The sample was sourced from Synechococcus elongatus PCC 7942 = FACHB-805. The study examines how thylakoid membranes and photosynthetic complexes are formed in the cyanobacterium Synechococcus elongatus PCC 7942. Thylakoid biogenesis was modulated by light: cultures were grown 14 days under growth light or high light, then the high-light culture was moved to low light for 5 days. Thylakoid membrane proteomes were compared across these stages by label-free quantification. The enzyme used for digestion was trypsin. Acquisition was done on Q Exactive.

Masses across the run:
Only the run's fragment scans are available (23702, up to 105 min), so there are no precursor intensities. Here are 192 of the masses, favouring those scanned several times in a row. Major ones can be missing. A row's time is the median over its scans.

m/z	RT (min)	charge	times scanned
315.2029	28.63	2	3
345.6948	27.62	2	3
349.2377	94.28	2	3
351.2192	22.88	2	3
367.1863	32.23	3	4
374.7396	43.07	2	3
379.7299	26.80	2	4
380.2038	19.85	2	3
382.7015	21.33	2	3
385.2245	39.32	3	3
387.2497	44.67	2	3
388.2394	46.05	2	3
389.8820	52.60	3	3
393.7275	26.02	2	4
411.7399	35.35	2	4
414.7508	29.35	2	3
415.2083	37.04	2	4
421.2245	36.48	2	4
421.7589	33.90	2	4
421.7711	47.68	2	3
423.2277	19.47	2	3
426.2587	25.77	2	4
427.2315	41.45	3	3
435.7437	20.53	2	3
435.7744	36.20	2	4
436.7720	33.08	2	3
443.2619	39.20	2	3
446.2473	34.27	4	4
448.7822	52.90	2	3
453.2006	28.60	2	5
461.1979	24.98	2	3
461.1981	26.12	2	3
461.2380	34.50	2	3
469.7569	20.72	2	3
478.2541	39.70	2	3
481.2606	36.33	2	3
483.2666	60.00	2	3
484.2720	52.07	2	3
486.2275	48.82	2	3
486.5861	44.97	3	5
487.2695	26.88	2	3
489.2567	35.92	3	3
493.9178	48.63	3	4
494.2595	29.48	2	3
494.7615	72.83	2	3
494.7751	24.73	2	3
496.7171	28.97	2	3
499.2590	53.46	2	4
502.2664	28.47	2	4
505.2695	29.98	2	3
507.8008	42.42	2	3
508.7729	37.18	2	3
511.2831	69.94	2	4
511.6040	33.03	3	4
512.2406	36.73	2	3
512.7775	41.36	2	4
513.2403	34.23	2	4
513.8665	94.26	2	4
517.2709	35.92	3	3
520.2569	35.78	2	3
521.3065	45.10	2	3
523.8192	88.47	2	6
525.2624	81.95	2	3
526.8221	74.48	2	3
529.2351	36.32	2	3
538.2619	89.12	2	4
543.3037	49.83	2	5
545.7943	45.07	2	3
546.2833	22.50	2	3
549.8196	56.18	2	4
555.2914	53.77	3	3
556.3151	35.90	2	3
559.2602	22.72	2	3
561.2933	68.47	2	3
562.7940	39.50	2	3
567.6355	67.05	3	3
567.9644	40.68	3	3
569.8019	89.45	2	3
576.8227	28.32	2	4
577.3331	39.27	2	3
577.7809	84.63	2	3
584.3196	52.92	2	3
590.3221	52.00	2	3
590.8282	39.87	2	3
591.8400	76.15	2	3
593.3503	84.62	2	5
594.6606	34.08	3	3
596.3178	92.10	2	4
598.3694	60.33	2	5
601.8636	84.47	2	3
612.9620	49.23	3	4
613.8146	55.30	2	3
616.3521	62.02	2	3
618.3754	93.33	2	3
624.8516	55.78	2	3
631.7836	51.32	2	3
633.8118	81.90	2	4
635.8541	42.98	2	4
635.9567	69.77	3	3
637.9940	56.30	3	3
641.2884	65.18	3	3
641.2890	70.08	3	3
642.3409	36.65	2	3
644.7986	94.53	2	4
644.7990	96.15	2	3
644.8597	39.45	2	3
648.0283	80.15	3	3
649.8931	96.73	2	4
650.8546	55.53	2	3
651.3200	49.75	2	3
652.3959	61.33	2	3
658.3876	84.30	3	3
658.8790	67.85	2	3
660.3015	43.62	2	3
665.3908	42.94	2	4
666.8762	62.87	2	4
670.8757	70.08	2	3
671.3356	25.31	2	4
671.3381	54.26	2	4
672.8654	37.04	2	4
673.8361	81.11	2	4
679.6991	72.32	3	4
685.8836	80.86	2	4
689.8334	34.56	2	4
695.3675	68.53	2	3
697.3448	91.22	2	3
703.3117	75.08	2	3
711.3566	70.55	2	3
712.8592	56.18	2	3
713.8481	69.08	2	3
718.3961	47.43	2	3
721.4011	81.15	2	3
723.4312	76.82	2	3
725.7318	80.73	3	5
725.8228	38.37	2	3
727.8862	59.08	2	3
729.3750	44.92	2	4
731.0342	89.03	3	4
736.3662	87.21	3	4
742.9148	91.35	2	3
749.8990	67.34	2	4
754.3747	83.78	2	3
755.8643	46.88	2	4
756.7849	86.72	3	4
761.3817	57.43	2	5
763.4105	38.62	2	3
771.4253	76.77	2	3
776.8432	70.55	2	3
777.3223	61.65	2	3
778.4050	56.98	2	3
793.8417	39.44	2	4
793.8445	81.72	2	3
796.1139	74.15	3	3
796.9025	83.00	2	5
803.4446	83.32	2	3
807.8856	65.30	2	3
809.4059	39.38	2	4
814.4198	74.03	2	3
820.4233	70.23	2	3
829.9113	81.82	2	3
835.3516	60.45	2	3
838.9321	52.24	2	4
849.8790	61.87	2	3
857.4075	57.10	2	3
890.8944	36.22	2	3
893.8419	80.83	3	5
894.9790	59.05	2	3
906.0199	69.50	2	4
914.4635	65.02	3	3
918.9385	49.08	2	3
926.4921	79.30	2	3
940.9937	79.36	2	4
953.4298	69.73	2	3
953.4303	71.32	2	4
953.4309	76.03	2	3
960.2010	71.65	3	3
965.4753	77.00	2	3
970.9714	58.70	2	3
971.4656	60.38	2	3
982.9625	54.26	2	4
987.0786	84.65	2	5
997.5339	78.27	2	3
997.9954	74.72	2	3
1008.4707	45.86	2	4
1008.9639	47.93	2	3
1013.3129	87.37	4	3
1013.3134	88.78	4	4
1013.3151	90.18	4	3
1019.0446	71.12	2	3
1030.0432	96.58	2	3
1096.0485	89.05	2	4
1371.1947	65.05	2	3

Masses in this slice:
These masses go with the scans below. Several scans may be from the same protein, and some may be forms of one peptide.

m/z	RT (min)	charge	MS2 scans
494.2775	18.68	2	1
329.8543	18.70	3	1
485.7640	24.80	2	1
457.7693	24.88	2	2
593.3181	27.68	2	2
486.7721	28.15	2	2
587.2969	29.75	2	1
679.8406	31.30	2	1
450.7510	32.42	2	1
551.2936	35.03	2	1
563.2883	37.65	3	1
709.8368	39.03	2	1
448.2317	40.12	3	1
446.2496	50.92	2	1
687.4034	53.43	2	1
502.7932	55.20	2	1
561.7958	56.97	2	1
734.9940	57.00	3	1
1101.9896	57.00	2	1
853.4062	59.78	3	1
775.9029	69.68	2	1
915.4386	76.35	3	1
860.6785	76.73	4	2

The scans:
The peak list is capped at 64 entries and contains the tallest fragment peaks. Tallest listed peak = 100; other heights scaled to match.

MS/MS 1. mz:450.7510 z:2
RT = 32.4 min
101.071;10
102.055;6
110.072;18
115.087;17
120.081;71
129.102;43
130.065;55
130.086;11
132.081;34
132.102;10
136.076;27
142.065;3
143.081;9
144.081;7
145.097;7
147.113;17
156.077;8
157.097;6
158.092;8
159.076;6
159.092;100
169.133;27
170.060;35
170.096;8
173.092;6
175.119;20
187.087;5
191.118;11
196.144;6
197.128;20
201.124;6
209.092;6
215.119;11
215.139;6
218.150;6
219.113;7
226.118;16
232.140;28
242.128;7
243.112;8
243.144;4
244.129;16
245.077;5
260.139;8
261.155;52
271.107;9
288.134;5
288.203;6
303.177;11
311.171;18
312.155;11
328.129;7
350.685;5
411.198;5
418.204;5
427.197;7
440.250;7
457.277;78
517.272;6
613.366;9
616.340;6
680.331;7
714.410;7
Assigned peaks: 147.113 is y1 +K; 261.155 is y2 +N; 457.277 is y4 +PV; 613.366 is y6 +GV; 714.410 is y7 +T; 288.134 is b2 +WT; 129.102 is y1-H2O; 130.086 is y1-NH3; 243.144 is y2-H2O; 244.129 is y2-NH3; 440.250 is y4-NH3; 260.139 is a2; 311.171 is internal PVN; 159.092 is immonium W
Best candidate: WTGVPVNK (prob. 99%)
From: ATPase (Synpcc7942_0260, Q31RM7)

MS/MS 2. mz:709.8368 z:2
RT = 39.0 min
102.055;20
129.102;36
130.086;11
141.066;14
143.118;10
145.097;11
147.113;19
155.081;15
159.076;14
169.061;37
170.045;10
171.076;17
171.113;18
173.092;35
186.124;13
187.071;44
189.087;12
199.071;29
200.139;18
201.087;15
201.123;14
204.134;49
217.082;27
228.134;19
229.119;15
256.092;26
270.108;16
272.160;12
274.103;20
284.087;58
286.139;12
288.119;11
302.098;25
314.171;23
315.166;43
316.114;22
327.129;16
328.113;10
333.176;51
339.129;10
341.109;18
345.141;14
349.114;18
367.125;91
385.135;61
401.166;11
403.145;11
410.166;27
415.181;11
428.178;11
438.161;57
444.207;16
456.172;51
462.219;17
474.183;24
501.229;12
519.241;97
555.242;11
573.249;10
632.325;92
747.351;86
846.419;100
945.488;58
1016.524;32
Assigned peaks: 147.113 is y1 +K; 204.134 is y2 +G; 333.176 is y3 +E; 462.219 is y4 +E; 519.241 is y5 +G; 632.325 is y6 +I; 747.351 is y7 +D; 846.419 is y8 +V; 945.488 is y9 +V; 1016.524 is y10 +A; 187.071 is b2 +EG; 302.098 is b3 +D; 403.145 is b4 +T; 474.183 is b5 +A; 573.249 is b6 +V; 129.102 is y1-H2O; 130.086 is y1-NH3; 186.124 is y2-H2O; 315.166 is y3-H2O; 444.207 is y4-H2O; 501.229 is y5-H2O; 169.061 is b2-H2O; 284.087 is b3-H2O; 385.135 is b4-H2O; 456.172 is b5-H2O; 555.242 is b6-H2O; 102.055 is a1; 159.076 is a2; 274.103 is a3; 143.118 is internal AV-CO; 145.097 is internal TA-CO; 155.081 is internal TA-H2O; 171.113 is internal AV; 173.092 is internal TA; 189.087 is internal DT-CO; 199.071 is internal DT-H2O; 201.123 is internal DI-CO; 217.082 is internal DT; 229.119 is internal DI; 270.108 is internal DTA-H2O; 272.160 is internal TAV; 286.139 is internal DIG; 288.119 is internal DTA; 314.171 is internal VVD; 316.114 is internal GEE; 345.141 is internal GDTA; 415.181 is internal DIGE
Best candidate: EGDTAVVDIGEEGK (prob. 99%)
From: ATPase (Synpcc7942_0260, Q31RM7)

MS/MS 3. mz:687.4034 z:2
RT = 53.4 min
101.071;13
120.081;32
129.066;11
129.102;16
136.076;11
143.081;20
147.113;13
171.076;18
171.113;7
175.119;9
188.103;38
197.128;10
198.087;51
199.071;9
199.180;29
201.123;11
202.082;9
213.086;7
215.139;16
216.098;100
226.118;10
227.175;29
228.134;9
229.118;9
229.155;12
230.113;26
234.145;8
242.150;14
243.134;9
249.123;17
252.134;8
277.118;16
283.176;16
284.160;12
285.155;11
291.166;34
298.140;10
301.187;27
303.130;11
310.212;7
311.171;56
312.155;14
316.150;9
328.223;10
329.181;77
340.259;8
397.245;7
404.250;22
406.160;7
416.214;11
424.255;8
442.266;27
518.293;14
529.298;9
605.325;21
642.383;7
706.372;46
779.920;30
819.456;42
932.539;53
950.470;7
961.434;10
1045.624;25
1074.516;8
Assigned peaks: 147.113 is y1 +K; 234.145 is y2 +S; 291.166 is y3 +G; 404.250 is y4 +I; 518.293 is y5 +N; 605.325 is y6 +S; 706.372 is y7 +T; 819.456 is y8 +L; 932.539 is y9 +I; 1045.624 is y10 +I; 216.098 is b2 +NT; 329.181 is b3 +L; 442.266 is b4 +I; 129.102 is y1-H2O; 198.087 is b2-H2O; 199.071 is b2-NH3; 311.171 is b3-H2O; 312.155 is b3-NH3; 424.255 is b4-H2O; 188.103 is a2; 301.187 is a3; 171.113 is internal IG; 197.128 is internal TL-H2O; 199.180 is internal LI-CO; 202.082 is internal SN; 215.139 is internal TL; 227.175 is internal LI; 228.134 is internal NI; 285.155 is internal NIG; 303.130 is internal TSN; 310.212 is internal TLI-H2O; 328.223 is internal TLI; 340.259 is internal LII; 416.214 is internal LTSN
Best candidate: NTLIILTSNIGSK (prob. 99%)
From: ATPase (Synpcc7942_0260, Q31RM7)

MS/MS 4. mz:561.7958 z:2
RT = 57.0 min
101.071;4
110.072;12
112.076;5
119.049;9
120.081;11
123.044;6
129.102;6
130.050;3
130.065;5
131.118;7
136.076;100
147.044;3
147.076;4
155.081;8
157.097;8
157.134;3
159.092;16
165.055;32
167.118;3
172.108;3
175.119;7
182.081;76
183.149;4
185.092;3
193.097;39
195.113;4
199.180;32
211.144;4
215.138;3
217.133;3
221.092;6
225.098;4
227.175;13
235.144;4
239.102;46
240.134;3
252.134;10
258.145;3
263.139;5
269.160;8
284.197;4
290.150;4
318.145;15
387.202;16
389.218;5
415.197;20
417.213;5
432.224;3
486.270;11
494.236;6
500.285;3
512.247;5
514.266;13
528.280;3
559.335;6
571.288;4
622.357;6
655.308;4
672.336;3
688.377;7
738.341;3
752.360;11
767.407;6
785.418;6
Assigned peaks: 182.081 is y1 +Y; 239.102 is y2 +G; 655.308 is y6; 752.360 is y7 +P; 227.175 is b2 +LI; 284.197 is b3 +G; 622.357 is b7; 785.418 is b8 +Y; 221.092 is y2-H2O; 767.407 is b8-H2O; 199.180 is a2; 129.102 is internal VG-CO; 155.081 is internal PG; 157.097 is internal VG; 167.118 is internal PP-CO; 185.092 is internal SP; 195.113 is internal PP; 235.144 is internal YV-CO; 240.134 is internal IGS-H2O; 252.134 is internal PPG; 258.145 is internal IGS; 263.139 is internal YV; 318.145 is internal PGY; 415.197 is internal PPGY; 417.213 is internal PGYV; 514.266 is internal PPGYV; 571.288 is internal PPGYVG; 136.076 is immonium Y
Best candidate: LIGSPPGYVGY (prob. 99%)
From: ATPase (Synpcc7942_0260, Q31RM7)

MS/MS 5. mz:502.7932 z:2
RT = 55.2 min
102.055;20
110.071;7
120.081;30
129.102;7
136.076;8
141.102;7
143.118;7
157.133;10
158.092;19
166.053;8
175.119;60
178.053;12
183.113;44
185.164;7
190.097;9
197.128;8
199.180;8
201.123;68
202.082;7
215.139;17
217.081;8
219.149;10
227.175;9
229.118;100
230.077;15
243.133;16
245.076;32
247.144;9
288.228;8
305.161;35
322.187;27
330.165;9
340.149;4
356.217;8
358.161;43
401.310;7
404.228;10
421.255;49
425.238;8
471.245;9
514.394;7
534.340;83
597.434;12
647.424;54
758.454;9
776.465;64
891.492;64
Assigned peaks: 175.119 is y1 +R; 322.187 is y2 +F; 421.255 is y3 +V; 534.340 is y4 +I; 647.424 is y5 +I; 776.465 is y6 +E; 891.492 is y7 +D; 229.118 is b2 +LD; 358.161 is b3 +E; 471.245 is b4 +I; 158.092 is y1-NH3; 305.161 is y2-NH3; 404.228 is y3-NH3; 758.454 is y6-H2O; 340.149 is b3-H2O; 201.123 is a2; 330.165 is a3; 199.180 is internal II-CO; 215.139 is internal EI-CO; 217.081 is internal DE-CO; 219.149 is internal VF-CO; 227.175 is internal II; 243.133 is internal EI; 245.076 is internal DE; 247.144 is internal VF; 356.217 is internal EII; 102.055 is immonium E; 120.081 is immonium F
Best candidate: LDEIIVFR (prob. 99%)
From: ATPase (Synpcc7942_0260, Q31RM7)

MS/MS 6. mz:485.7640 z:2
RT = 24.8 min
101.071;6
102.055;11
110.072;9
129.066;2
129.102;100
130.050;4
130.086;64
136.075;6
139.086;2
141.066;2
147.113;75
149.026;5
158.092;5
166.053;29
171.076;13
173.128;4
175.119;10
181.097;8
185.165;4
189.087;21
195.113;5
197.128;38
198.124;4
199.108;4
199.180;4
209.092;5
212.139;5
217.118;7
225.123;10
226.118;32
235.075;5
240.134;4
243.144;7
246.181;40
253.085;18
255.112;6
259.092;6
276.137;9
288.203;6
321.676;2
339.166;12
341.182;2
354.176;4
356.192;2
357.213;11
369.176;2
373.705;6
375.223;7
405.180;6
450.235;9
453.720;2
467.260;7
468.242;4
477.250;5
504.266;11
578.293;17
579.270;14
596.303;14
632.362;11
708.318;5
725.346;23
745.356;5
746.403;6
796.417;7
Assigned peaks: 147.113 is y1 +K; 246.181 is y2 +V; 375.223 is y3 +E; 504.266 is y4 +E; 632.362 is y5 +K; 746.403 is y6 +N; 373.705 is y6 2+; 225.123 is b2 +(-17.03)-QL; 339.166 is b3 +N; 467.260 is b4 +K; 596.303 is b5 +E; 725.346 is b6 +E; 129.102 is y1-H2O; 130.086 is y1-NH3; 357.213 is y3-H2O; 450.235 is b4-NH3; 578.293 is b5-H2O; 708.318 is b6-NH3; 197.128 is a2; 477.250 is precursor-NH3 2+; 243.144 is internal NK; 259.092 is internal EE; 101.071 is immonium Q; 102.055 is immonium E
Best candidate: (-17.03)-QLNKEEVK (prob. 99%)
From: ATPase (Synpcc7942_0260, Q31RM7)

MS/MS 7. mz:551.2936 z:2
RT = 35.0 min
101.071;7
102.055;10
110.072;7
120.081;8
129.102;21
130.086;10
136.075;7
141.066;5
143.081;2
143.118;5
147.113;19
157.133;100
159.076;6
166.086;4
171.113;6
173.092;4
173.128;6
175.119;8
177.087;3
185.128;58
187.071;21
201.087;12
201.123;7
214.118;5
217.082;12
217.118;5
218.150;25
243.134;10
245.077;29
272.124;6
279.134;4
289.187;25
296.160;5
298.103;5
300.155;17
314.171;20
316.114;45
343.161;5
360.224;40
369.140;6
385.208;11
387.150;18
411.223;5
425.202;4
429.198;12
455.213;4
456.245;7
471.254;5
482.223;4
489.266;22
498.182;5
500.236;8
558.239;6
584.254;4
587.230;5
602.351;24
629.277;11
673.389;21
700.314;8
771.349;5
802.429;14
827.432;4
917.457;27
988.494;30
Assigned peaks: 147.113 is y1 +K; 218.150 is y2 +A; 289.187 is y3 +A; 360.224 is y4 +A; 489.266 is y5 +E; 602.351 is y6 +L; 673.389 is y7 +A; 802.429 is y8 +E; 917.457 is y9 +D; 988.494 is y10 +A; 185.128 is b2 +IA; 300.155 is b3 +D; 429.198 is b4 +E; 500.236 is b5 +A; 129.102 is y1-H2O; 130.086 is y1-NH3; 201.123 is y2-NH3; 471.254 is y5-H2O; 482.223 is b5-H2O; 157.133 is a2; 143.081 is internal AA; 159.076 is internal AD-CO; 173.092 is internal EA-CO; 187.071 is internal AD; 201.087 is internal EA; 214.118 is internal AAA; 217.082 is internal DE-CO; 243.134 is internal LE; 245.077 is internal DE; 272.124 is internal EAA; 296.160 is internal EAL-H2O; 298.103 is internal ADE-H2O; 314.171 is internal EAL; 316.114 is internal ADE; 343.161 is internal EAAA; 385.208 is internal ALEA; 387.150 is internal ADEA; 102.055 is immonium E
Best candidate: IADEALEAAAK (prob. 99%)
From: ATPase (Synpcc7942_0260, Q31RM7)

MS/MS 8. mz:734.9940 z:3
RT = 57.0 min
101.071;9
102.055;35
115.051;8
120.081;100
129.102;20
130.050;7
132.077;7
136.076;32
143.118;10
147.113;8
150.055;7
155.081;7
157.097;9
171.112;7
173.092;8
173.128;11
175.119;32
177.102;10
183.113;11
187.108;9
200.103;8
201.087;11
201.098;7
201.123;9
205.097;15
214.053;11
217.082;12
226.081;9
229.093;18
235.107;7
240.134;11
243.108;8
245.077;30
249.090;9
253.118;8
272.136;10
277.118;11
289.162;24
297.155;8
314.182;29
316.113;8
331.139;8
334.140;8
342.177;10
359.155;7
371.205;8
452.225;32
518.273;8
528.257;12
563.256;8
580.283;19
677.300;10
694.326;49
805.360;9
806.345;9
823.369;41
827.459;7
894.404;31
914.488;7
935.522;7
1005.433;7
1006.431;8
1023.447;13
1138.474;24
Assigned peaks: 175.119 is y1 +R; 289.162 is y2 +N; 452.225 is y3 +Y; 580.283 is y4 +Q; 694.326 is y5 +N; 823.369 is y6 +E; 894.404 is y7 +A; 1023.447 is y8 +E; 1138.474 is y9 +D; 115.051 is b2 +GG; 229.093 is b4 +GG; 342.177 is b5 +L; 272.136 is y2-NH3; 563.256 is y4-NH3; 677.300 is y5-NH3; 805.360 is y6-H2O; 806.345 is y6-NH3; 1005.433 is y8-H2O; 1006.431 is y8-NH3; 528.257 is b7-H2O; 201.098 is a4; 314.182 is a5; 129.102 is internal GV-CO; 143.118 is internal GL-CO; 157.097 is internal GV; 171.112 is internal GL; 173.092 is internal EA-CO; 177.102 is internal GF-CO; 201.087 is internal EA; 205.097 is internal GF; 217.082 is internal DE-CO; 235.107 is internal FS; 243.108 is internal NQ; 245.077 is internal DE; 277.118 is internal FE; 316.113 is internal DEA; 334.140 is internal GFE; 359.155 is internal SGVD; 101.071 is immonium Q; 102.055 is immonium E; 120.081 is immonium F; 136.076 is immonium Y
Best candidate: GGGGLGFEFSGVDEAENQYNR (prob. 99%)
From: ATPase (Synpcc7942_0260, Q31RM7)

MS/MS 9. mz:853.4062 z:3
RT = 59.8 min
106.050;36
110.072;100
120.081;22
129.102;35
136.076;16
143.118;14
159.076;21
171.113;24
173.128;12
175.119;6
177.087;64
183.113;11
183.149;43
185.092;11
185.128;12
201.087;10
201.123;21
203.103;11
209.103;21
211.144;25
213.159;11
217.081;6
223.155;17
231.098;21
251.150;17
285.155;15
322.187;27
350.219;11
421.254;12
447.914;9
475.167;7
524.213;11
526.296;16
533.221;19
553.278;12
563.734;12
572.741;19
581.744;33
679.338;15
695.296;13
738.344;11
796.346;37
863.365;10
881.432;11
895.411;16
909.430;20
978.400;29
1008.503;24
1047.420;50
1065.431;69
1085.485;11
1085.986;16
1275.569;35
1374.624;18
Assigned peaks: 106.050 is y1 +S; 177.087 is y2 +A; 526.296 is y5 +HIV; 863.365 is b9; 978.400 is b10 +D; 1065.431 is b11 +S; 533.221 is b11 2+; 581.744 is b12 2+ +P; 1275.569 is b13 +I; 1374.624 is b14 +V; 738.344 is b15 2+ +T; 1085.485 is b21 2+; 159.076 is y2-H2O; 183.113 is b2-NH3; 1047.420 is b11-H2O; 524.213 is b11-H2O 2+; 572.741 is b12-H2O 2+; 143.118 is internal VA-CO; 171.113 is internal VA; 173.128 is internal VT-CO; 183.149 is internal PI-CO; 185.092 is internal SP; 185.128 is internal IA; 201.123 is internal VT; 203.103 is internal TE-CO; 209.103 is internal AH; 211.144 is internal PI; 213.159 is internal IV; 217.081 is internal TD; 223.155 is internal HI-CO; 231.098 is internal TE; 251.150 is internal HI; 322.187 is internal IAH; 350.219 is internal HIV; 421.254 is internal AHIV; 475.167 is internal TEED; 110.072 is immonium H; 1085.986 is b21 2+ 13C
Best candidate: KADGTSSTDDSPIVTEEDIAHIVAS (prob. 90%)
From: ATPase (Synpcc7942_0260, Q31RM7)

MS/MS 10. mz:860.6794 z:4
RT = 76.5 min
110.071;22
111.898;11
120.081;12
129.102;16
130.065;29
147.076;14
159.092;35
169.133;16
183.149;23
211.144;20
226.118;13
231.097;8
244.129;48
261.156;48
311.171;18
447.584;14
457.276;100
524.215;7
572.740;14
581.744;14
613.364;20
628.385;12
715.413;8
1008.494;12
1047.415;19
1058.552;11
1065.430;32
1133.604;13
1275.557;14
Against scan 9, this peptide measures about 881.49 Da heavier. Shared peaks include that scan's b11, b12 2+ and b13.
Assigned peaks: 261.156 is y2 +NK; 457.276 is y4 +PV; 613.364 is y6 +GV; 1058.552 is y10; 1065.430 is b11; 581.744 is b12 2+ +P; 1275.557 is b13 +I; 129.102 is y1-H2O; 244.129 is y2-NH3; 1047.415 is b11-H2O; 524.215 is b11-H2O 2+; 572.740 is b12-H2O 2+; 183.149 is internal PI-CO; 211.144 is internal PI; 231.097 is internal TE; 311.171 is internal PVN; 110.071 is immonium H; 159.092 is immonium W
Best candidate: KADGTSSTDDSPIVTEEDIAHIVASWTGVPVNK (prob. 60%); else anything else (prob. 40%)
From: ATPase (Synpcc7942_0260, Q31RM7), if the peptide is right

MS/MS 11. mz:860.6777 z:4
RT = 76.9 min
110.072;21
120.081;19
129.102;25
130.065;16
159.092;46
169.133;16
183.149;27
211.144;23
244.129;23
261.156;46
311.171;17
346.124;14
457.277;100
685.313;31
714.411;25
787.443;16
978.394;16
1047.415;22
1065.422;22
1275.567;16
Against scan 9, this peptide measures about 881.48 Da heavier. Shared peaks include scan 9's b10, b11 and b13.
Assigned peaks: 261.156 is y2 +NK; 457.277 is y4 +PV; 714.411 is y7 +TGV; 978.394 is b10; 1065.422 is b11 +S; 1275.567 is b13 +PI; 129.102 is y1-H2O; 244.129 is y2-NH3; 787.443 is y15-H2O 2+; 1047.415 is b11-H2O; 183.149 is internal PI-CO; 211.144 is internal PI; 311.171 is internal PVN; 110.072 is immonium H; 159.092 is immonium W
Best candidate: KADGTSSTDDSPIVTEEDIAHIVASWTGVPVNK (prob. 60%); else anything else (prob. 40%)
From: ATPase (Synpcc7942_0260, Q31RM7), if the peptide is right

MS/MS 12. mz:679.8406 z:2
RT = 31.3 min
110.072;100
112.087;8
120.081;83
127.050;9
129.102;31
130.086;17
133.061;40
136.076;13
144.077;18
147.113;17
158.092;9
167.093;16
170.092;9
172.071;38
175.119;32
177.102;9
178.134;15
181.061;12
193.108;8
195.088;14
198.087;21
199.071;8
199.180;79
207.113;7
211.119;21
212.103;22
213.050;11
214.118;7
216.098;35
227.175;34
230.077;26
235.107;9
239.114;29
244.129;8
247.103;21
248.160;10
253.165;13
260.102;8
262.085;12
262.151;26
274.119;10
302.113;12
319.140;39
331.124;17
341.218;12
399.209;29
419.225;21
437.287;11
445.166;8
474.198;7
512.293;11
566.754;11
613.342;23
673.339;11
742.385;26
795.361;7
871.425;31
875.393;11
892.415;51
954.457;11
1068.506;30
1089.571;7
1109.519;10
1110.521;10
Assigned peaks: 175.119 is y1 +R; 262.151 is y2 +S; 399.209 is y3 +H; 512.293 is y4 +L; 613.342 is y5 +T; 742.385 is y6 +E; 871.425 is y7 +E; 566.754 is y9 2+ +NM(+15.99); 227.175 is b2 +LL; 341.218 is b3 +N; 158.092 is y1-NH3; 954.457 is y8-CH4SO; 1068.506 is y9-CH4SO; 199.180 is a2; 110.072 is immonium H; 112.087 is immonium R-NH3
Best candidate: LLNM(+15.99)EETLHSR (prob. 99%)
From: ATPase (Synpcc7942_0260, Q31RM7)

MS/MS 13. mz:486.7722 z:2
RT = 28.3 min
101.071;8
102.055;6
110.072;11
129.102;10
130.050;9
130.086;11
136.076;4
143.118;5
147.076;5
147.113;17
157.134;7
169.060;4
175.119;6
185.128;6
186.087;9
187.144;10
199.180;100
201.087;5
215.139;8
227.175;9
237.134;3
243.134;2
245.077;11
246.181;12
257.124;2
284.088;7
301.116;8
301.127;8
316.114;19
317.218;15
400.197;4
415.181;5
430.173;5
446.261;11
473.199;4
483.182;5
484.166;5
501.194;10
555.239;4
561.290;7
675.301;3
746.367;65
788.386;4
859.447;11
Assigned peaks: 147.113 is y1 +K; 246.181 is y2 +V; 317.218 is y3 +A; 446.261 is y4 +E; 561.290 is y5 +D; 746.367 is y7 +GQ; 859.447 is y8 +I; 227.175 is b2 +LI; 129.102 is y1-H2O; 130.086 is y1-NH3; 199.180 is a2; 186.087 is internal GQ; 201.087 is internal EA; 245.077 is internal DE; 301.116 is internal GQD; 316.114 is internal DEA; 415.181 is internal DEAV; 101.071 is immonium Q; 102.055 is immonium E
Best candidate: LIGQDEAVK (prob. 99%)
From: ATPase (Synpcc7942_0260, Q31RM7)

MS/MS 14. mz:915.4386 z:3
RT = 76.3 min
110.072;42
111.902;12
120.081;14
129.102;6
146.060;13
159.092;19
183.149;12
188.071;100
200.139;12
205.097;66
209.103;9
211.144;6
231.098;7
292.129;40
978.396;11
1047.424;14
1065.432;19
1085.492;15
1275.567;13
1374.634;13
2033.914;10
Relative to scan 9, the neutral mass is about 186.10 Da heavier. Recurring here: that scan's b10, b11, b13, b14 and b21 2+.
Assigned peaks: 205.097 is y1 +W; 292.129 is y2 +S; 200.139 is b2 +KA; 978.396 is b10; 1065.432 is b11 +S; 1275.567 is b13 +PI; 1374.634 is b14 +V; 1085.492 is b21 2+; 1047.424 is b11-H2O; 183.149 is internal PI-CO; 209.103 is internal AH; 211.144 is internal PI; 231.098 is internal TE; 110.072 is immonium H; 159.092 is immonium W
Best candidate: KADGTSSTDDSPIVTEEDIAHIVASW (prob. 90%)
From: ATPase (Synpcc7942_0260, Q31RM7)

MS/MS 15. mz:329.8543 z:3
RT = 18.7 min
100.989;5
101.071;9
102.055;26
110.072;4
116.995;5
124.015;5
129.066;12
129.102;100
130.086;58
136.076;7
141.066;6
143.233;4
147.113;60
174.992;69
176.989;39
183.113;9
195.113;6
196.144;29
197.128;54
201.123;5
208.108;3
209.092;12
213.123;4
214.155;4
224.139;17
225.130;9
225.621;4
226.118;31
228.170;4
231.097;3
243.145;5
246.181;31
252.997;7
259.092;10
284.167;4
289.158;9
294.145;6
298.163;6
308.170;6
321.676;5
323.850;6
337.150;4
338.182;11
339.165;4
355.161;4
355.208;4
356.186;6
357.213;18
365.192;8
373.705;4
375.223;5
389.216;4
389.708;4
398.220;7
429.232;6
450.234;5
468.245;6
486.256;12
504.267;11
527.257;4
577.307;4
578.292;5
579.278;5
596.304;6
Relative to scan 6, this peptide measures about 17.03 Da heavier. Shared peaks include scan 6's y1, y2, y3, y4 and y6 2+.
Assigned peaks: 147.113 is y1 +K; 246.181 is y2 +V; 375.223 is y3 +E; 504.267 is y4 +E; 373.705 is y6 2+ +NK; 129.102 is y1-H2O; 130.086 is y1-NH3; 228.170 is y2-H2O; 357.213 is y3-H2O; 486.256 is y4-H2O; 308.170 is y5-NH3 2+; 365.192 is y6-NH3 2+; 224.139 is b2-H2O; 338.182 is b3-H2O; 339.165 is b3-NH3; 596.304 is b5-NH3; 298.163 is b5-H2O 2+; 101.071 is a1; 214.155 is a2; 323.850 is precursor-H2O 3+; 102.055 is immonium E
Best candidate: QLNKEEVK (prob. 99%)
From: ATPase (Synpcc7942_0260, Q31RM7)

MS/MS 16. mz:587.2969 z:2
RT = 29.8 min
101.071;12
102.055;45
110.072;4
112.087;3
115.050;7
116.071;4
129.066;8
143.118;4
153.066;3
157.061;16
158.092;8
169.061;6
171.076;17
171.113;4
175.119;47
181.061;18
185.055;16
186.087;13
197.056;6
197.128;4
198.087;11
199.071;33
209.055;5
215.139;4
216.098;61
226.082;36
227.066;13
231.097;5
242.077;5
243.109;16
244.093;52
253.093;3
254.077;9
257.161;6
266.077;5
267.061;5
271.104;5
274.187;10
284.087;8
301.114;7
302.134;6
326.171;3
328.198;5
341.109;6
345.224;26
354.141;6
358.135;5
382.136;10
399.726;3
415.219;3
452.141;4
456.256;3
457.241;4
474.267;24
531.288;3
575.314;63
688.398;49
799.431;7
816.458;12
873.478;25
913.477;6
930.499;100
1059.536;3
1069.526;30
Assigned peaks: 175.119 is y1 +R; 274.187 is y2 +V; 345.224 is y3 +A; 474.267 is y4 +E; 575.314 is y5 +T; 688.398 is y6 +L; 816.458 is y7 +Q; 873.478 is y8 +G; 930.499 is y9 +G; 1059.536 is y10 +E; 244.093 is b2 +NE; 301.114 is b3 +G; 358.135 is b4 +G; 158.092 is y1-NH3; 257.161 is y2-NH3; 328.198 is y3-NH3; 456.256 is y4-H2O; 457.241 is y4-NH3; 799.431 is y7-NH3; 399.726 is y7-H2O 2+; 913.477 is y9-NH3; 226.082 is b2-H2O; 227.066 is b2-NH3; 284.087 is b3-NH3; 341.109 is b4-NH3; 216.098 is a2; 115.050 is internal GG; 143.118 is internal AV-CO; 171.113 is internal AV; 186.087 is internal GQ; 197.128 is internal LT-H2O; 215.139 is internal LT; 231.097 is internal TE; 243.109 is internal GGQ; 302.134 is internal TEA; 415.219 is internal LTEA; 101.071 is immonium Q; 102.055 is immonium E; 112.087 is immonium R-NH3
Best candidate: NEGGQLTEAVR (prob. 99%)
From: ATPase (Synpcc7942_0260, Q31RM7)

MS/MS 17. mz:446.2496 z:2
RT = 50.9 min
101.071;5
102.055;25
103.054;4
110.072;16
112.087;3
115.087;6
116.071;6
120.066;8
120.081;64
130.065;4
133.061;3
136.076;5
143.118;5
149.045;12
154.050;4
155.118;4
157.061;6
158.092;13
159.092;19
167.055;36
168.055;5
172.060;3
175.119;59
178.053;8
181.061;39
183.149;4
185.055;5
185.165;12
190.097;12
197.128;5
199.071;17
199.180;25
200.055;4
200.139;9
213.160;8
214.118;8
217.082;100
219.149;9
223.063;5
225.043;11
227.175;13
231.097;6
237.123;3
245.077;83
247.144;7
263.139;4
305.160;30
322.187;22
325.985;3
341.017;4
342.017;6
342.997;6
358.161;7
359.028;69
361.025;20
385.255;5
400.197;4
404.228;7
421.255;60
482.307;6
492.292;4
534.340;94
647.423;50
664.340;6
Relative to scan 5, this peptide measures about 113.09 Da lighter. The peaks in common include that scan's y1, y2, y3, y4 and y5. Shifted by that mass: that scan's b3 to 245.077 (b2 here), b4 to 358.161 (b3 here).
Assigned peaks: 175.119 is y1 +R; 322.187 is y2 +F; 421.255 is y3 +V; 534.340 is y4 +I; 647.423 is y5 +I; 245.077 is b2 +DE; 358.161 is b3 +I; 158.092 is y1-NH3; 305.160 is y2-NH3; 404.228 is y3-NH3; 217.082 is a2; 185.165 is internal IV-CO; 199.180 is internal II-CO; 213.160 is internal IV; 219.149 is internal VF-CO; 227.175 is internal II; 247.144 is internal VF; 102.055 is immonium E; 112.087 is immonium R-NH3; 120.081 is immonium F
Best candidate: DEIIVFR (prob. 99%)
From: ATPase (Synpcc7942_0260, Q31RM7)

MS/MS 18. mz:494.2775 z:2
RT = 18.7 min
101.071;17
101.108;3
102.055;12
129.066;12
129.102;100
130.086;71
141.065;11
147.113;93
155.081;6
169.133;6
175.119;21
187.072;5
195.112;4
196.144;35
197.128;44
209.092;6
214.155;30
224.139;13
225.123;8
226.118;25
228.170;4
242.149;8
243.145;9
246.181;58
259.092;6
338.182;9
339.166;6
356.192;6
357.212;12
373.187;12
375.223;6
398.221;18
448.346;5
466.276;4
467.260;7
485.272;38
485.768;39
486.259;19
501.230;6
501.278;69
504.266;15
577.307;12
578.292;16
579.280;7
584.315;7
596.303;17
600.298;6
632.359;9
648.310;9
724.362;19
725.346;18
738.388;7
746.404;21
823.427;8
The same neutral mass as scan 15, in a different charge state and at about the same time. Recurring here: scan 15's y1, y2, y3 and y4.
Assigned peaks: 147.113 is y1 +K; 246.181 is y2 +V; 375.223 is y3 +E; 504.266 is y4 +E; 632.359 is y5 +K; 746.404 is y6 +N; 242.149 is b2 +QL; 356.192 is b3 +N; 129.102 is y1-H2O; 130.086 is y1-NH3; 228.170 is y2-H2O; 357.212 is y3-H2O; 486.259 is y4-H2O; 224.139 is b2-H2O; 225.123 is b2-NH3; 338.182 is b3-H2O; 339.166 is b3-NH3; 466.276 is b4-H2O; 467.260 is b4-NH3; 596.303 is b5-NH3; 724.362 is b6-H2O; 725.346 is b6-NH3; 823.427 is b7-H2O; 101.071 is a1; 214.155 is a2; 485.272 is precursor-H2O 2+; 485.768 is precursor-NH3 2+; 243.145 is internal NK; 259.092 is internal EE; 501.230 is internal NKEE; 101.108 is immonium K; 102.055 is immonium E
Best candidate: QLNKEEVK (prob. 99%)
From: ATPase (Synpcc7942_0260, Q31RM7)

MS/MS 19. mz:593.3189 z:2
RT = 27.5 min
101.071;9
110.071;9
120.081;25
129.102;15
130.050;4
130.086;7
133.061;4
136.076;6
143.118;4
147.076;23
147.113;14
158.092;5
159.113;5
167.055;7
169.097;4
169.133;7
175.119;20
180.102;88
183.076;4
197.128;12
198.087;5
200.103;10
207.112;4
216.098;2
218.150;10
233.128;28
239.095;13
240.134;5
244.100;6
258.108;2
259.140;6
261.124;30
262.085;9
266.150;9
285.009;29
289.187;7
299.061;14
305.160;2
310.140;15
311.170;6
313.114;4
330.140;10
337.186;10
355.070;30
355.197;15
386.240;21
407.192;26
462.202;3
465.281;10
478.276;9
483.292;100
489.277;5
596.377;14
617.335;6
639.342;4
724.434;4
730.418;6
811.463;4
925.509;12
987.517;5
Assigned peaks: 147.113 is y1 +K; 218.150 is y2 +A; 289.187 is y3 +A; 386.240 is y4 +P; 483.292 is y5 +P; 596.377 is y6 +L; 724.434 is y7 +Q; 811.463 is y8 +S; 925.509 is y9 +N; 261.124 is b2 +LM(+15.99); 462.202 is b4 +NS; 129.102 is y1-H2O; 130.086 is y1-NH3; 197.128 is b2-CH4SO; 311.170 is b3-CH4SO; 639.342 is b6-CH4SO; 240.134 is internal PAA; 266.150 is internal PPA; 330.140 is internal NSQ; 337.186 is internal PPAA; 101.071 is immonium Q
Best candidate: LM(+15.99)NSQLPPAAK (prob. 99%)
From: ATPase (Synpcc7942_0260, Q31RM7)
Probably co-isolated: AQEQLQSAVGR, charge 2, m/z 593.81; its peaks: 175.119 is y1; 200.103 is b2; 489.277 is y5; 617.335 is y6; 730.418 is y7; 987.517 is y9

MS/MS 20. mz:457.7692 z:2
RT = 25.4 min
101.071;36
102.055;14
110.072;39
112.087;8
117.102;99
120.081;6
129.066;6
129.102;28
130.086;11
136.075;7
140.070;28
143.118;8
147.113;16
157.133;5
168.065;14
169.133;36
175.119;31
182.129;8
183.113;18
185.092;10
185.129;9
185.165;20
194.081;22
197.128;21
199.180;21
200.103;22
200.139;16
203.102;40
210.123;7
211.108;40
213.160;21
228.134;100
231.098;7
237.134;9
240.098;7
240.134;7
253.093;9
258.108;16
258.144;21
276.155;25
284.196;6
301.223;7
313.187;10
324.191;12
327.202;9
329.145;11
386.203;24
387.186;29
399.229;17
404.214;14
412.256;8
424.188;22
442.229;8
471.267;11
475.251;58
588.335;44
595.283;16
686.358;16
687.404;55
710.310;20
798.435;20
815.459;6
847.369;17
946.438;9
Assigned peaks: 147.113 is y1 +K; 276.155 is y2 +E; 404.214 is y3 +Q; 475.251 is y4 +A; 588.335 is y5 +L; 687.404 is y6 +V; 815.459 is y7 +Q; 228.134 is b2 +VQ; 327.202 is b3 +V; 129.102 is y1-H2O; 130.086 is y1-NH3; 258.144 is y2-H2O; 386.203 is y3-H2O; 387.186 is y3-NH3; 798.435 is y7-NH3; 399.229 is y7-H2O 2+; 210.123 is b2-H2O; 211.108 is b2-NH3; 200.139 is a2; 284.196 is internal VLA; 313.187 is internal LAQ; 329.145 is internal AQE; 412.256 is internal QVLA; 442.229 is internal LAQE; 101.071 is immonium Q; 102.055 is immonium E
Best candidate: VQVLAQEK (prob. 99%)
From: ATPase (Synpcc7942_0260, Q31RM7)

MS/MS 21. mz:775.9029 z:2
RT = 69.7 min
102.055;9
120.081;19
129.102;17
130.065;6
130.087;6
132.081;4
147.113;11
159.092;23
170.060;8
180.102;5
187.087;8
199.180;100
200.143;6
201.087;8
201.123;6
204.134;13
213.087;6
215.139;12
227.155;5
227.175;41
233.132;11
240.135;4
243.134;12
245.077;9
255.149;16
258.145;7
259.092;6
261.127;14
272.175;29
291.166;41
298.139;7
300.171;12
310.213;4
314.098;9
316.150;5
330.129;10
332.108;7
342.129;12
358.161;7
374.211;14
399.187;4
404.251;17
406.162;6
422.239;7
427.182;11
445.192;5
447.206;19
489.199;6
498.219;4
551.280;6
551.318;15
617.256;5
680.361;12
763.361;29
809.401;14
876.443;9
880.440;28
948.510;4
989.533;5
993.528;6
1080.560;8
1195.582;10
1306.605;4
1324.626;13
Assigned peaks: 147.113 is y1 +K; 204.134 is y2 +G; 291.166 is y3 +S; 404.251 is y4 +L; 551.318 is y5 +F; 680.361 is y6 +E; 809.401 is y7 +E; 880.440 is y8 +A; 993.528 is y9 +L; 1080.560 is y10 +S; 1195.582 is y11 +D; 1324.626 is y12 +E; 227.175 is b2 +LL; 129.102 is y1-H2O; 130.087 is y1-NH3; 1306.605 is y12-H2O; 199.180 is a2; 201.087 is internal AE; 201.123 is internal SL; 215.139 is internal LE-CO; 240.135 is internal LSG-H2O; 243.134 is internal LE; 245.077 is internal ED; 258.145 is internal LSG; 259.092 is internal EE; 298.139 is internal DSL-H2O; 314.098 is internal EDS-H2O; 316.150 is internal DSL; 330.129 is internal AEE; 332.108 is internal EDS; 358.161 is internal LED; 406.162 is internal EEF; 445.192 is internal LEDS; 102.055 is immonium E; 120.081 is immonium F
Best candidate: LLEDSLAEEFLSGK (prob. 99%)
From: ATPase (Synpcc7942_0260, Q31RM7)

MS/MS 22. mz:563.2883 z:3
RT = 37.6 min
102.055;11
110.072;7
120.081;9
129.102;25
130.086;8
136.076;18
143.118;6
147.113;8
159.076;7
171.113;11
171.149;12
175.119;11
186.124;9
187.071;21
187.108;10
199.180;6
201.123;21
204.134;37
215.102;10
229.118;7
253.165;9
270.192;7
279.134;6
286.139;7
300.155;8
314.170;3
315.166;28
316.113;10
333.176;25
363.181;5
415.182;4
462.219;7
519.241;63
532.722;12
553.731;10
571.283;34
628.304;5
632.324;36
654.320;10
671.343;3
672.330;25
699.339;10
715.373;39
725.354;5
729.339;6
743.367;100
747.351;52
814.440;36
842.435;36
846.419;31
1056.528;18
Against scan 2, the neutral mass is about 269.18 Da heavier. The peaks in common include that scan's y1, y2, y3, y4, y5, y6, y7 and y8. Moved by the same mass: that scan's b3 to 571.283 (b5 here), b4 to 672.330 (b6 here), b5 to 743.367 (b7 here), b6 to 842.435 (b8 here).
Assigned peaks: 147.113 is y1 +K; 204.134 is y2 +G; 333.176 is y3 +E; 462.219 is y4 +E; 519.241 is y5 +G; 632.324 is y6 +I; 747.351 is y7 +D; 846.419 is y8 +V; 270.192 is b2 +LR; 571.283 is b5 +EGD; 672.330 is b6 +T; 743.367 is b7 +A; 842.435 is b8 +V; 1056.528 is b10 +VD; 129.102 is y1-H2O; 130.086 is y1-NH3; 186.124 is y2-H2O; 187.108 is y2-NH3; 315.166 is y3-H2O; 729.339 is y7-H2O; 253.165 is b2-NH3; 654.320 is b6-H2O; 725.354 is b7-H2O; 363.181 is b7-H2O 2+; 715.373 is a7; 814.440 is a8; 143.118 is internal AV-CO; 159.076 is internal EG-CO; 171.113 is internal AV; 187.071 is internal EG; 201.123 is internal DI-CO; 215.102 is internal VD; 229.118 is internal DI; 286.139 is internal DIG; 300.155 is internal IGE; 314.170 is internal VVD; 316.113 is internal GEE; 415.182 is internal DIGE; 102.055 is immonium E
Best candidate: LREGDTAVVDIGEEGK (prob. 99%)
From: ATPase (Synpcc7942_0260, Q31RM7)

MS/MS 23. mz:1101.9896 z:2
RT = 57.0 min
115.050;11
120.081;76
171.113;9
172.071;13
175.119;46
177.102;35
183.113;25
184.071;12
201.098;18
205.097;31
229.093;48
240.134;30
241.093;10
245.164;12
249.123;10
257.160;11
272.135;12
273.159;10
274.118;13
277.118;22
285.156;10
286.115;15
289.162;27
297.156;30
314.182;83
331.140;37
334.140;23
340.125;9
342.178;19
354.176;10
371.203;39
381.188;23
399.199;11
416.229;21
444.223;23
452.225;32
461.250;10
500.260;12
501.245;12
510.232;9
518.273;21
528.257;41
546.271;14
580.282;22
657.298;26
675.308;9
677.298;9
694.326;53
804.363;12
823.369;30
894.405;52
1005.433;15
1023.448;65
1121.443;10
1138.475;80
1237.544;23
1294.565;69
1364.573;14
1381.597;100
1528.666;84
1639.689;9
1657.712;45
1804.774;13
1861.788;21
Same neutral mass as scan 8, at another charge and at about the same time. Recurring here: scan 8's y2, y3, y4, y5, y6, y7, y8 and y9.
Assigned peaks: 175.119 is y1 +R; 289.162 is y2 +N; 452.225 is y3 +Y; 580.282 is y4 +Q; 694.326 is y5 +N; 823.369 is y6 +E; 894.405 is y7 +A; 1023.448 is y8 +E; 1138.475 is y9 +D; 1237.544 is y10 +V; 1294.565 is y11 +G; 1381.597 is y12 +S; 1528.666 is y13 +F; 1657.712 is y14 +E; 1804.774 is y15 +F; 1861.788 is y16 +G; 115.050 is b2 +GG; 172.071 is b3 +G; 229.093 is b4 +G; 342.178 is b5 +L; 399.199 is b6 +G; 546.271 is b7 +F; 675.308 is b8 +E; 272.135 is y2-NH3; 677.298 is y5-NH3; 1005.433 is y8-H2O; 1121.443 is y9-NH3; 1364.573 is y12-NH3; 1639.689 is y14-H2O; 381.188 is b6-H2O; 528.257 is b7-H2O; 657.298 is b8-H2O; 804.363 is b9-H2O; 201.098 is a4; 314.182 is a5; 371.203 is a6; 518.273 is a7; 171.113 is internal GL; 177.102 is internal GF-CO; 205.097 is internal GF; 249.123 is internal FE-CO; 277.118 is internal FE; 285.156 is internal GGGL; 334.140 is internal GFE; 120.081 is immonium F
Best candidate: GGGGLGFEFSGVDEAENQYNR (prob. 99%)
From: ATPase (Synpcc7942_0260, Q31RM7)

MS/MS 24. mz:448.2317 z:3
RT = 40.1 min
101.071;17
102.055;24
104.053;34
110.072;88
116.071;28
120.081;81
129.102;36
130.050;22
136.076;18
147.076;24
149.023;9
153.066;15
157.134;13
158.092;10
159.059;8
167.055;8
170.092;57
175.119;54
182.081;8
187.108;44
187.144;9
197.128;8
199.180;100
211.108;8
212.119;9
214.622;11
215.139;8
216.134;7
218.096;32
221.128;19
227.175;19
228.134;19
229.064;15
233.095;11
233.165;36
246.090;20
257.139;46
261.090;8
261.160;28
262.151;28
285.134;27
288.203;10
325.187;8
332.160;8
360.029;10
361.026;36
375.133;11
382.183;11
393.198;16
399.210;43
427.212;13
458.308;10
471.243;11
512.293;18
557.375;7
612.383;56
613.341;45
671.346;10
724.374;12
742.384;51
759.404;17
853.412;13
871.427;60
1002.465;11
Relative to scan 12, this peptide measures about 15.99 Da lighter. Recurring here: that scan's b2, y1, y2, y3, y4, y5, y6 and y7.
Assigned peaks: 175.119 is y1 +R; 262.151 is y2 +S; 399.210 is y3 +H; 512.293 is y4 +L; 613.341 is y5 +T; 742.384 is y6 +E; 871.427 is y7 +E; 1002.465 is y8 +M; 227.175 is b2 +LL; 158.092 is y1-NH3; 382.183 is y3-NH3; 724.374 is y6-H2O; 853.412 is y7-H2O; 427.212 is y7-H2O 2+; 199.180 is a2; 375.133 is internal NME; 102.055 is immonium E; 104.053 is immonium M; 110.072 is immonium H
Best candidate: LLNMEETLHSR (prob. 99%)
From: ATPase (Synpcc7942_0260, Q31RM7)

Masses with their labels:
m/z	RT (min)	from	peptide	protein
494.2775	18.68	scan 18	QLNKEEVK	ATPase (Q31RM7)
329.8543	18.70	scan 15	QLNKEEVK	ATPase (Q31RM7)
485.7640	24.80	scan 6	(-17.03)-QLNKEEVK	ATPase (Q31RM7)
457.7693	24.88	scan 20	VQVLAQEK	ATPase (Q31RM7)
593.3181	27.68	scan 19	LM(+15.99)NSQLPPAAK	ATPase (Q31RM7)
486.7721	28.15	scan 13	LIGQDEAVK	ATPase (Q31RM7)
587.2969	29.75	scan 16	NEGGQLTEAVR	ATPase (Q31RM7)
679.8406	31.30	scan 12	LLNM(+15.99)EETLHSR	ATPase (Q31RM7)
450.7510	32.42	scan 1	WTGVPVNK	ATPase (Q31RM7)
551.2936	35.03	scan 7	IADEALEAAAK	ATPase (Q31RM7)
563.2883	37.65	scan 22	LREGDTAVVDIGEEGK	ATPase (Q31RM7)
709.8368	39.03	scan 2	EGDTAVVDIGEEGK	ATPase (Q31RM7)
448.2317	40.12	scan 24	LLNMEETLHSR	ATPase (Q31RM7)
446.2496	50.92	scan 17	DEIIVFR	ATPase (Q31RM7)
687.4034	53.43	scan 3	NTLIILTSNIGSK	ATPase (Q31RM7)
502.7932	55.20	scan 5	LDEIIVFR	ATPase (Q31RM7)
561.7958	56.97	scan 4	LIGSPPGYVGY	ATPase (Q31RM7)
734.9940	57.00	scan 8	GGGGLGFEFSGVDEAENQYNR	ATPase (Q31RM7)
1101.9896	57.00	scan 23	GGGGLGFEFSGVDEAENQYNR	ATPase (Q31RM7)
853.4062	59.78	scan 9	KADGTSSTDDSPIVTEEDIAHIVAS	ATPase (Q31RM7)
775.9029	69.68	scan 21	LLEDSLAEEFLSGK	ATPase (Q31RM7)
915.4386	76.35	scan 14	KADGTSSTDDSPIVTEEDIAHIVASW	ATPase (Q31RM7)
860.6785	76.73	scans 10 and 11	KADGTSSTDDSPIVTEEDIAHIVASWTGVPVNK (uncertain)	ATPase (Q31RM7), if the peptide is right

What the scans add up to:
- Scans 1, 2, 3, 4, 5, 6, 7, 8, 9, 12, 13, 14, 15, 16, 17, 18, 19, 20, 21, 22, 23 and 24: 18 peptides of ATPase (Synpcc7942_0260, Q31RM7). These scans cover residues 365-375, 403-413, 460-492, 501-520, 588-609, 653-665, 670-690, 711-726 and 778-815 of its 824 residues. Scans 10 and 11 may belong here too.